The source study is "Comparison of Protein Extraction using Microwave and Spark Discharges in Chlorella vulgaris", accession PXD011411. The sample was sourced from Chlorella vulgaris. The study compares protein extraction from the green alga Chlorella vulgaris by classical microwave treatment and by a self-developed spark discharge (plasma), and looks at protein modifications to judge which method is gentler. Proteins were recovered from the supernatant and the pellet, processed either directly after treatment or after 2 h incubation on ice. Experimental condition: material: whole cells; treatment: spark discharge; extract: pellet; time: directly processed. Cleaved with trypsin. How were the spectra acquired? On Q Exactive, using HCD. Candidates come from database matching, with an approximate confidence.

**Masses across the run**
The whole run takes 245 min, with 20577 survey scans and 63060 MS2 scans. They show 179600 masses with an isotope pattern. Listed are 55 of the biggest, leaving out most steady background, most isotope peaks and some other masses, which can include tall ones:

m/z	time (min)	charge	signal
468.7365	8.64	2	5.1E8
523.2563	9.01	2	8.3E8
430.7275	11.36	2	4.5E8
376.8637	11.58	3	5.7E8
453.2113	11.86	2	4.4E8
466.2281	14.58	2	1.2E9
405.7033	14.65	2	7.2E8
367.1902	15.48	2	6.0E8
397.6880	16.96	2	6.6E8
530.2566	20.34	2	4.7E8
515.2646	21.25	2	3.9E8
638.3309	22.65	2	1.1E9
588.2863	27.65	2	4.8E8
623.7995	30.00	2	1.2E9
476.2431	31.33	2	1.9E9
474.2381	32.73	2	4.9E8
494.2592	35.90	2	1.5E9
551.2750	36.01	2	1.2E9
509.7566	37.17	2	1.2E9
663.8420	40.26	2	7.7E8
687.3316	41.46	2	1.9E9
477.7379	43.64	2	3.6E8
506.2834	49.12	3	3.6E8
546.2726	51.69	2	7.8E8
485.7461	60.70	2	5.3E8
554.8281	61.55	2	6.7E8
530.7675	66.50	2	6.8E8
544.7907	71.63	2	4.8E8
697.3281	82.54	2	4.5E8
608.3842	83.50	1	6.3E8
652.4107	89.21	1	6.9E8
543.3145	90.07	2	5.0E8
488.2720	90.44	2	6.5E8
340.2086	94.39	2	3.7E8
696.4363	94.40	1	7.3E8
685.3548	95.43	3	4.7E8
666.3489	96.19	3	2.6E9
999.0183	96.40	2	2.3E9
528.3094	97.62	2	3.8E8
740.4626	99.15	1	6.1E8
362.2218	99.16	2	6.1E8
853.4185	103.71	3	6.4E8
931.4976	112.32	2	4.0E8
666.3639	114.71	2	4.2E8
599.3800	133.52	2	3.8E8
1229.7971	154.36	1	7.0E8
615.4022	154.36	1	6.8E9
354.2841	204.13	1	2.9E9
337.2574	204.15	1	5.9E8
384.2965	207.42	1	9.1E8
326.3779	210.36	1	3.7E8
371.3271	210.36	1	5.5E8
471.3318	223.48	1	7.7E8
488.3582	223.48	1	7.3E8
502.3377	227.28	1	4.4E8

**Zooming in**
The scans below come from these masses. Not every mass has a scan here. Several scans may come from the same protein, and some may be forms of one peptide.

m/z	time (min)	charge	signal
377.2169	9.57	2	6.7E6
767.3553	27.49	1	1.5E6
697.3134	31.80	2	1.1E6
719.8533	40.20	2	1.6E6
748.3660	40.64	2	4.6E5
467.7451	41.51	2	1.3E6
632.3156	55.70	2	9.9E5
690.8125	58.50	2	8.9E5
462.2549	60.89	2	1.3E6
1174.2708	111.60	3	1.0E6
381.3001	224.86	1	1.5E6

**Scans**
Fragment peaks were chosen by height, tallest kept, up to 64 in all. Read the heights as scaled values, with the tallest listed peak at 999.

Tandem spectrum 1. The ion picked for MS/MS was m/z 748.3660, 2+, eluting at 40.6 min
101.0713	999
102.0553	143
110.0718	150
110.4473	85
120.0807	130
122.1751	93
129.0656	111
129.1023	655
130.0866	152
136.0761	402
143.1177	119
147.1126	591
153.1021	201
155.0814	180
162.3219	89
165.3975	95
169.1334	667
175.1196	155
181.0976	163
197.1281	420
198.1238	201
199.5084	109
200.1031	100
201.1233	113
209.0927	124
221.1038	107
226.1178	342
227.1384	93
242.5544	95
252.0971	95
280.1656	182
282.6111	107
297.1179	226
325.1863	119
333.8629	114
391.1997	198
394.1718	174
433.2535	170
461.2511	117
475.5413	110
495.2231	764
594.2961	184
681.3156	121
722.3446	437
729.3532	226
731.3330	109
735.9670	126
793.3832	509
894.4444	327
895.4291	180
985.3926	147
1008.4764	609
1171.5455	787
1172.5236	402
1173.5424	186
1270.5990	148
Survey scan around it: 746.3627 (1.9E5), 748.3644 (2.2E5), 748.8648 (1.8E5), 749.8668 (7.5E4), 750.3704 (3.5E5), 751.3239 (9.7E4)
Fragment assignments:
- y1 +K, 147.1126
- y3 +SC(+57.02), 394.1718
- y4 +T, 495.2231
- y5 +V, 594.2961
- y7 +GA, 722.3446
- y8 +A, 793.3832
- y9 +T, 894.4444
- y10 +N, 1008.4764
- y11 +Y, 1171.5455
- y12 +V, 1270.5990
- b1 +(+57.02)-A, 129.0656
- b2 +P, 226.1178
- b3 +V, 325.1863
- y1-H2O, 129.1023
- y1-NH3, 130.0866
- a1, 101.0713
- a2, 198.1238
- internal PV-CO, 169.1334
- internal PV, 197.1281
- internal AGA, 200.1031
- internal VT, 201.1233
- imm. Y, 136.0761
Proposed sequence: (+57.02)-APVYNTAGAVTSC(+57.02)K
Assignment confidence: 75%
Runners-up: nothing close

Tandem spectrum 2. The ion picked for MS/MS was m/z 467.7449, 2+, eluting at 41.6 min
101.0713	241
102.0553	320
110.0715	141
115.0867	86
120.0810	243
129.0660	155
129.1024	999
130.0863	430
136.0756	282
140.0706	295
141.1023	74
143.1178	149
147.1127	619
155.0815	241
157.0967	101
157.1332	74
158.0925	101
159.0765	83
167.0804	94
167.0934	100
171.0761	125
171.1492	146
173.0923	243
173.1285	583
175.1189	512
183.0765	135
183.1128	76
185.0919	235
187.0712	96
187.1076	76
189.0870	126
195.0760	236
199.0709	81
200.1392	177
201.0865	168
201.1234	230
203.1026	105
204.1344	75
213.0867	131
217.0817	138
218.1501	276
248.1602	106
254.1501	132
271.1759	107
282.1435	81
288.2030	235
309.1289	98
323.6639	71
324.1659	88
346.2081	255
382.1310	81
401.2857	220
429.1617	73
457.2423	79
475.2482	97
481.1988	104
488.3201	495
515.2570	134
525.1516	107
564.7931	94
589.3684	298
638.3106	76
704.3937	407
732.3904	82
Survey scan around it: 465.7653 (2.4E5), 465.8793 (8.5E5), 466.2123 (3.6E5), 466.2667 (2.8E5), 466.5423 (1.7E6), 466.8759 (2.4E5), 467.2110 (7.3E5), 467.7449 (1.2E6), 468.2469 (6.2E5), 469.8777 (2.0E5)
Fragment assignments:
- y1 +R, 175.1189
- y2 +L, 288.2030
- y3 +L, 401.2857
- y4 +S, 488.3201
- y5 +T, 589.3684
- y6 +D, 704.3937
- y1-NH3, 158.0925
- y2-NH3, 271.1759
- b2-H2O, 213.0867
- b4-H2O, 429.1617
- a1, 102.0553
- a2, 203.1026
Proposed sequence: ETDTSLLR
Assignment confidence: 99%
Runners-up: nothing close

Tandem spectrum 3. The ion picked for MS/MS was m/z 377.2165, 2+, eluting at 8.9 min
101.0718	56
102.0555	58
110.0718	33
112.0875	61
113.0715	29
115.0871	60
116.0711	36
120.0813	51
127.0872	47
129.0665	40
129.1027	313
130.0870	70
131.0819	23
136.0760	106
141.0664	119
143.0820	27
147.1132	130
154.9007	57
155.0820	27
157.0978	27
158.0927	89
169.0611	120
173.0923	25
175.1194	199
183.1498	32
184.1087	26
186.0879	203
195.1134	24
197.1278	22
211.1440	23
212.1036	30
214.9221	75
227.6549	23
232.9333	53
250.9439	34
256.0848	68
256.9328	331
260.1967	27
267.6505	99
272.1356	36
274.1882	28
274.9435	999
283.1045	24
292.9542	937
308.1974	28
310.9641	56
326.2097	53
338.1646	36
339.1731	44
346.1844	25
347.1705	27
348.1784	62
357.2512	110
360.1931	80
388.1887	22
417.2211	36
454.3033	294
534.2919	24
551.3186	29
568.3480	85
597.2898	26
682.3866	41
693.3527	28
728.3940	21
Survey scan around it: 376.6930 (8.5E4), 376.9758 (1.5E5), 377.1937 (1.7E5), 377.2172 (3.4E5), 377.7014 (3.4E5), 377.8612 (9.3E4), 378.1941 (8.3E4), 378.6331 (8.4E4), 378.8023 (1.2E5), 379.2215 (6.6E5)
Fragment assignments:
- y1 +K, 147.1132
- y2 +L, 260.1967
- y3 +P, 357.2512
- y4 +P, 454.3033
- y4 2+, 227.6549
- y5 +N, 568.3480
- y6 +N, 682.3866
- b2 +AN, 186.0879
- y1-H2O, 129.1027
- y1-NH3, 130.0870
- y5-NH3, 551.3186
- b2-NH3, 169.0611
- b3-NH3, 283.1045
- a2, 158.0927
- a3, 272.1356
- internal PPL, 308.1974
Proposed sequence: ANNPPLK
Assignment confidence: 99%
Runners-up: nothing close

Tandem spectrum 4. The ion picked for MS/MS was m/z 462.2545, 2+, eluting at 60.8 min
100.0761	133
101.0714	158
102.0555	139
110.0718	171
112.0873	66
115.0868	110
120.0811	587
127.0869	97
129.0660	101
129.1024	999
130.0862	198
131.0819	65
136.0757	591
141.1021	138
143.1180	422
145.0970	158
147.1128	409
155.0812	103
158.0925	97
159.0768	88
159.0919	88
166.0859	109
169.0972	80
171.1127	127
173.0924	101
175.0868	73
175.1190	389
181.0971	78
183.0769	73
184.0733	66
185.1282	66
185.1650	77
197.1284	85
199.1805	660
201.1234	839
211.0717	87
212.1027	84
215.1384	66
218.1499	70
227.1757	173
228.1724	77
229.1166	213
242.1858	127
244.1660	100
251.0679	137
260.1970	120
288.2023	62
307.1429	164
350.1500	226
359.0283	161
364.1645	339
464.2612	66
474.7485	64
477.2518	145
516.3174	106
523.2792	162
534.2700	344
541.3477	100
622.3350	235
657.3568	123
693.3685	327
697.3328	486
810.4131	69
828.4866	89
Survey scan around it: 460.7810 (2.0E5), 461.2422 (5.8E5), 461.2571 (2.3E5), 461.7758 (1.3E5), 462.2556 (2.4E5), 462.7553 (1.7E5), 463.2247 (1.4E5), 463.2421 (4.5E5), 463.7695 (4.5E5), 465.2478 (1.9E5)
Fragment assignments:
- y1 +K, 147.1128
- y2 +C(+57.02), 307.1429
- y3 +G, 364.1645
- y4 +I, 477.2518
- y5 +G, 534.2700
- y6 +Y, 697.3328
- y7 +L, 810.4131
- b2 +LL, 227.1757
- y1-H2O, 129.1024
- y1-NH3, 130.0862
- a2, 199.1805
- imm. Y, 136.0757
Proposed sequence: LLYGIGC(+57.02)K
Assignment confidence: 99%
Runners-up: nothing close

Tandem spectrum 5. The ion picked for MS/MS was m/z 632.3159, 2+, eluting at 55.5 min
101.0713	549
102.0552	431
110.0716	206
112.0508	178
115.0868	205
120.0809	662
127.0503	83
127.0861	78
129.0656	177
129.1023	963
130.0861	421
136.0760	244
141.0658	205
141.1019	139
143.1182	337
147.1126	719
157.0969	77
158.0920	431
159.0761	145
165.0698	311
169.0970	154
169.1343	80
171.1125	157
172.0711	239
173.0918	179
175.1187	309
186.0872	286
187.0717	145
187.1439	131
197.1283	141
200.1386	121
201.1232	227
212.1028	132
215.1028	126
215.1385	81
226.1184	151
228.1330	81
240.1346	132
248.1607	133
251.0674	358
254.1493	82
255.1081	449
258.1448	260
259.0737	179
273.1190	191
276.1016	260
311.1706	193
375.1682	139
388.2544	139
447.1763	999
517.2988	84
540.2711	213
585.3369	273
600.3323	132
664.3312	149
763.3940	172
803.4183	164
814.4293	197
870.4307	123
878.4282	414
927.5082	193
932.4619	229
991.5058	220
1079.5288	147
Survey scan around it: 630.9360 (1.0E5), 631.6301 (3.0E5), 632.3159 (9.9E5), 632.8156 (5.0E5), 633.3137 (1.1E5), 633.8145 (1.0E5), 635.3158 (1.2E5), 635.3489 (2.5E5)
Fragment assignments:
- y1 +K, 147.1126
- y3 +LQ, 388.2544
- y4 +E, 517.2988
- y5 +M(+15.99), 664.3312
- y6 +V, 763.3940
- y7 +D, 878.4282
- y8 +L, 991.5058
- b2 +NG, 172.0711
- b3 +T, 273.1190
- y1-H2O, 129.1023
- y1-NH3, 130.0861
- y2-NH3, 258.1448
- y5-CH4SO, 600.3323
- y7-CH4SO, 814.4293
- y8-CH4SO, 927.5082
- b3-H2O, 255.1081
- imm. Q, 101.0713
- imm. E, 102.0552
Proposed sequence: NGTLDVM(+15.99)ELQK
Assignment confidence: 99%
Runners-up: nothing close

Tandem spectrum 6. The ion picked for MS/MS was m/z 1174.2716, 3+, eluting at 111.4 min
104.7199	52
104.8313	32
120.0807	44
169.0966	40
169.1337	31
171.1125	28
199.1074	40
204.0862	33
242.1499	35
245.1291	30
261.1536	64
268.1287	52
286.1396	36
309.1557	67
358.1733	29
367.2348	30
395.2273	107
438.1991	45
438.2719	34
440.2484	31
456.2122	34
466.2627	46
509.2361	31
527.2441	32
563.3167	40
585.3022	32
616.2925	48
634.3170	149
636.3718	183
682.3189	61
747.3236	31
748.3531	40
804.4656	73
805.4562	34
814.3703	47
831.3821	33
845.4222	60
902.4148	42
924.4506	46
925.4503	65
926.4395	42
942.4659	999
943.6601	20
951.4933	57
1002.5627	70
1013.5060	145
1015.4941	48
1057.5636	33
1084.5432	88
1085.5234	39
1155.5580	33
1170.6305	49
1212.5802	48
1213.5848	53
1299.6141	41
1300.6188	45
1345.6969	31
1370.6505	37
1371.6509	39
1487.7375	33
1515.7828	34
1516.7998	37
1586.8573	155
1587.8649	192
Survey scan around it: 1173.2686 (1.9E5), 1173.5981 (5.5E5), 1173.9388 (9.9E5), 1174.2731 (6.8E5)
Fragment assignments:
- y12, 1345.6969
- y14 +IG, 1515.7828
- y29 2+, 1587.8649
- b14, 1586.8573
- y19-H2O 2+, 1015.4941
Proposed sequence: ETDTSLLRSEKIVNDTMAIGIQTAETLQGQTR picked at isotope +1
Assignment confidence: 40%
Runners-up: nothing close

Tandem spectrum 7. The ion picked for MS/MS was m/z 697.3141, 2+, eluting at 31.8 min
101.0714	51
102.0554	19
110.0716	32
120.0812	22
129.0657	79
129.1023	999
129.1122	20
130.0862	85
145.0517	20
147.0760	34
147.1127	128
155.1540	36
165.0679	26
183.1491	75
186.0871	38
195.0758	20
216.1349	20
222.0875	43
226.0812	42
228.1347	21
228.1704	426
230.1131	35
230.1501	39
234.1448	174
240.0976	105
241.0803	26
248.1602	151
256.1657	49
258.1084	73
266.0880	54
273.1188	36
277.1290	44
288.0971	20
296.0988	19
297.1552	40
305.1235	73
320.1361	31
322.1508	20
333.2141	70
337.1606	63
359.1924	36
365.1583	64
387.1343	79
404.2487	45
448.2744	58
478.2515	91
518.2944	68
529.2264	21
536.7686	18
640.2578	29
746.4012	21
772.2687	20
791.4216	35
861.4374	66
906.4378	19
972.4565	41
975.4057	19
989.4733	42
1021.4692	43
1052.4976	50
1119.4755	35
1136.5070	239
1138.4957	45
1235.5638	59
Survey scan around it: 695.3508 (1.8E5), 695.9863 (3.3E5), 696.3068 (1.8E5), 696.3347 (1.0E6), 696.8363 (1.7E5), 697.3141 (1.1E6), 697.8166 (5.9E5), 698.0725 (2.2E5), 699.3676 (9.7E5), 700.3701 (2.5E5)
Fragment assignments:
- y1 +K, 147.1127
- y2 +S, 234.1448
- y3 +V, 333.2141
- y4 +A, 404.2487
- y5 +N, 518.2944
- y7 +DI, 746.4012
- y8 +D, 861.4374
- y9 +Q, 989.4733
- y10 +M(+15.99), 1136.5070
- b2 +EQ, 258.1084
- y1-H2O, 129.1023
- y1-NH3, 130.0862
- y2-H2O, 216.1349
- y9-NH3, 972.4565
- b2-H2O, 240.0976
- b2-NH3, 241.0803
- b3-H2O, 387.1343
- a1, 102.0554
- a2, 230.1131
- imm. Q, 101.0714
Proposed sequence: EQM(+15.99)QDDINAVSK
Assignment confidence: 99%
Runners-up: nothing close

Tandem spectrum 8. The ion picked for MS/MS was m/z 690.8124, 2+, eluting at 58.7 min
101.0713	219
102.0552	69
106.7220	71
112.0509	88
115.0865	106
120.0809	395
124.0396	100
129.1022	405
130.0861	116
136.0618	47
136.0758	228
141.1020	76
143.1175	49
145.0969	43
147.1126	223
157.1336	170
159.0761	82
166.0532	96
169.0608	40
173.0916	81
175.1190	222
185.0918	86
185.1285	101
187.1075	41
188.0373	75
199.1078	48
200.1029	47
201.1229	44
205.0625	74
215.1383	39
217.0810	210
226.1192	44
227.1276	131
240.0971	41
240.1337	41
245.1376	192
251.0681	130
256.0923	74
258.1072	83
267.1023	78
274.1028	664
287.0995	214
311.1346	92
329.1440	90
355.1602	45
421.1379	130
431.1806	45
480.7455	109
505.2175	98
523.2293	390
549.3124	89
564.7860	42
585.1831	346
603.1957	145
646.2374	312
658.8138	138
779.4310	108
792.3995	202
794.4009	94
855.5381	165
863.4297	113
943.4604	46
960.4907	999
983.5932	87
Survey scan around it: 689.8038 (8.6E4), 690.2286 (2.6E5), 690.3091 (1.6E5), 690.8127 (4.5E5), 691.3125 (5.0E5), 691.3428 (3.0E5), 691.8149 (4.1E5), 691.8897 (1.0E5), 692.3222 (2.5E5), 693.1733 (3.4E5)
Fragment assignments:
- y1 +R, 175.1190
- y4 +LNF, 549.3124
- y6 +NE, 792.3995
- y7 +A, 863.4297
- y8 +P, 960.4907
- y8 2+, 480.7455
- b2 +TD, 217.0810
- b3 +G, 274.1028
- b4 +M(+15.99), 421.1379
- y8-NH3, 943.4604
- b3-H2O, 256.0923
- p-CH4SO 2+, 658.8138
- imm. E, 102.0552
- imm. F, 120.0809
Proposed sequence: TDGM(+15.99)PANELNFR
Assignment confidence: 95%
Runners-up: nothing close

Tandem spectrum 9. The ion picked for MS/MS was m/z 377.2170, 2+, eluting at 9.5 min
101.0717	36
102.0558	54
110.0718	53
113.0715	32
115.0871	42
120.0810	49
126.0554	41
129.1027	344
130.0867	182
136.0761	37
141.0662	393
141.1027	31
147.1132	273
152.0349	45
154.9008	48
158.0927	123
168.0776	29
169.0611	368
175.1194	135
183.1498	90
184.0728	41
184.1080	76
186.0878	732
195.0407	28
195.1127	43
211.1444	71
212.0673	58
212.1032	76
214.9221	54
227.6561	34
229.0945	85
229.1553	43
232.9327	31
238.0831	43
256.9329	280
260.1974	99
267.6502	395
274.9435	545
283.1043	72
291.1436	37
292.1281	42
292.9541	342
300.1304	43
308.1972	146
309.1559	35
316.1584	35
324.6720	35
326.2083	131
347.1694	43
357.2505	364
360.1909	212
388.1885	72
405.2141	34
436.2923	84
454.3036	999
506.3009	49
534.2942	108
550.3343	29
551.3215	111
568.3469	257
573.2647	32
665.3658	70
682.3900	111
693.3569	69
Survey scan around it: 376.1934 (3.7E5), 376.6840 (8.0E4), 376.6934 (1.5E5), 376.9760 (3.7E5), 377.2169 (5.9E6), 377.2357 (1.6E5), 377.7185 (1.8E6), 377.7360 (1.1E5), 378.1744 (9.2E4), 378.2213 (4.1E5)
Same precursor as scan 3. Recurring here: that scan's b2, y1, y2, y3, y4, y4 2+, y5 and y6.
Fragment assignments:
- y1 +K, 147.1132
- y2 +L, 260.1974
- y3 +P, 357.2505
- y4 +P, 454.3036
- y4 2+, 227.6561
- y5 +N, 568.3469
- y6 +N, 682.3900
- b2 +AN, 186.0878
- b3 +N, 300.1304
- y1-H2O, 129.1027
- y1-NH3, 130.0867
- y4-H2O, 436.2923
- y5-NH3, 551.3215
- y6-NH3, 665.3658
- b2-H2O, 168.0776
- b2-NH3, 169.0611
- b3-NH3, 283.1043
- a2, 158.0927
- internal PL-CO, 183.1498
- internal NP-CO, 184.1080
- internal PP, 195.1127
- internal PL, 211.1444
- internal NP, 212.1032
- internal NN, 229.0945
- internal PPL, 308.1972
- internal NPP, 309.1559
Proposed sequence: ANNPPLK
Assignment confidence: 99%
Runners-up: nothing close

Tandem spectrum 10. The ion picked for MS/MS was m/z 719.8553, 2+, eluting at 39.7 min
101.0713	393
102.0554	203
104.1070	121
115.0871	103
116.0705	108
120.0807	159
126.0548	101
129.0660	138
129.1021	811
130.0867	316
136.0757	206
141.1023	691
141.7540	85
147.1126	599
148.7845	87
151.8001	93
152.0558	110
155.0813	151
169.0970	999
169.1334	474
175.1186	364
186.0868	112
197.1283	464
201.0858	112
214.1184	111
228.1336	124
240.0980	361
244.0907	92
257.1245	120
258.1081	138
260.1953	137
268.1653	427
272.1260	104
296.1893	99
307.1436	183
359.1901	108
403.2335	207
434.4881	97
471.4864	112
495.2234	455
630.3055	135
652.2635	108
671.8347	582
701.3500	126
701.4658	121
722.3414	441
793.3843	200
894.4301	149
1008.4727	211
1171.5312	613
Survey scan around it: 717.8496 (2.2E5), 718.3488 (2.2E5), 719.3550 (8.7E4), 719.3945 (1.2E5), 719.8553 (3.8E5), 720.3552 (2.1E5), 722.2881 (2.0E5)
Fragment assignments:
- y1 +K, 147.1126
- y2 +C(+57.02), 307.1436
- y4 +TS, 495.2234
- y7 +GAV, 722.3414
- y8 +A, 793.3843
- y9 +T, 894.4301
- y10 +N, 1008.4727
- y11 +Y, 1171.5312
- b2 +AP, 169.0970
- b3 +V, 268.1653
- y1-H2O, 129.1021
- y1-NH3, 130.0867
- a2, 141.1023
- internal AG-CO, 101.0713
- internal AG, 129.0660
- internal PV-CO, 169.1334
- internal PV, 197.1283
- internal GAV, 228.1336
- internal AVTS, 359.1901
- imm. Y, 136.0757
Proposed sequence: APVYNTAGAVTSC(+57.02)K
Assignment confidence: 99%
Runners-up: nothing close

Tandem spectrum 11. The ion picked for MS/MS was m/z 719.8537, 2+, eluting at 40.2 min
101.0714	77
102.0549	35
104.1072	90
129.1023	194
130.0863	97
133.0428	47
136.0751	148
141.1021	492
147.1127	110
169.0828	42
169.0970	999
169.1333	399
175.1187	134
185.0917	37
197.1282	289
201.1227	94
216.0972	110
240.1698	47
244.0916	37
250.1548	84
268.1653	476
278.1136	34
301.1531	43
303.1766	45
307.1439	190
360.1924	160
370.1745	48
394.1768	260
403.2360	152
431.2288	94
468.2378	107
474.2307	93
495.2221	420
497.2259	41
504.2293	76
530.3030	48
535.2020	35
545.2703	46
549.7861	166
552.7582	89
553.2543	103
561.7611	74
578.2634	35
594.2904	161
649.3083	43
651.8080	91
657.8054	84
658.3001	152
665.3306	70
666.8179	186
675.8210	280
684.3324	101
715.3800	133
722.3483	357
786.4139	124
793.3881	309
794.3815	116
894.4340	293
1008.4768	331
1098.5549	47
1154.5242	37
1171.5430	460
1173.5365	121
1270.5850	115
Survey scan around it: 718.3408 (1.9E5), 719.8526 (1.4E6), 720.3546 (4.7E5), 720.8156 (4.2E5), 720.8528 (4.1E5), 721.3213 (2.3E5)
Same precursor as scan 10. Shared peaks include that scan's y1, y2, y4, y7, y8, y9, y10 and y11.
Fragment assignments:
- y1 +K, 147.1127
- y2 +C(+57.02), 307.1439
- y3 +S, 394.1768
- y4 +T, 495.2221
- y5 +V, 594.2904
- y6 +A, 665.3306
- y7 +G, 722.3483
- y8 +A, 793.3881
- y9 +T, 894.4340
- y10 +N, 1008.4768
- y11 +Y, 1171.5430
- y13 2+ +PV, 684.3324
- b2 +AP, 169.0970
- b3 +V, 268.1653
- b4 +Y, 431.2288
- b5 +N, 545.2703
- y1-H2O, 129.1023
- y1-NH3, 130.0863
- y11-NH3, 1154.5242
- y13-NH3 2+, 675.8210
- b3-H2O, 250.1548
- a2, 141.1021
- a3, 240.1698
- a4, 403.2360
- internal PV-CO, 169.1333
- internal PV, 197.1282
- internal VT, 201.1227
- internal NT, 216.0972
- internal YN, 278.1136
- internal PVY, 360.1924
- internal PVYN, 474.2307
- imm. C(cam), 133.0428
- imm. Y, 136.0751
Proposed sequence: APVYNTAGAVTSC(+57.02)K
Assignment confidence: 99%
Runners-up: nothing close

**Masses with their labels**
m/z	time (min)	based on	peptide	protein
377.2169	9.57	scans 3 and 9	ANNPPLK	Uncharacterized protein (A0A9D4YU17)
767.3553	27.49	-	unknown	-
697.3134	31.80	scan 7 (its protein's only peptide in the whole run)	EQM(+15.99)QDDINAVSK	t-SNARE coiled-coil homology domain-containing protein (A0A9D4YSQ5) (rests on one peptide)
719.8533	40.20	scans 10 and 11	APVYNTAGAVTSC(+57.02)K	Uncharacterized protein (A0A9D4YU17)
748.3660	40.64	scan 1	(+57.02)-APVYNTAGAVTSC(+57.02)K (uncertain)	Uncharacterized protein (A0A9D4YU17), if the peptide is right
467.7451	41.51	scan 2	ETDTSLLR	t-SNARE coiled-coil homology domain-containing protein (A0A9D4TRE9)
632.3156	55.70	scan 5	NGTLDVM(+15.99)ELQK	EF-hand domain-containing protein (A0A9D4TIB3)
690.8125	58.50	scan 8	TDGM(+15.99)PANELNFR	t-SNARE coiled-coil homology domain-containing protein (A0A9D4TRE9)
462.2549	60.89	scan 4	LLYGIGC(+57.02)K	Uncharacterized protein (A0A9D4YU17)
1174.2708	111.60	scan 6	ETDTSLLRSEKIVNDTMAIGIQTAETLQGQTR picked at isotope +1 (only a guess)	t-SNARE coiled-coil homology domain-containing protein (A0A9D4TRE9), if the peptide is right
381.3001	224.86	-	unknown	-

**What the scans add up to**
- Scans 2 and 8: 2 peptides of t-SNARE coiled-coil homology domain-containing protein (D9Q98_004202, A0A9D4TRE9). These scans cover residues 68-79 and 136-143 of its 246 residues. Scan 6 may belong here too.
- Scans 3, 4, 9, 10 and 11: 3 peptides of Uncharacterized protein (D9Q98_008526, A0A9D4YU17). These scans cover residues 58-71, 146-152 and 266-273 of its 292 residues. Scan 1 may belong here too.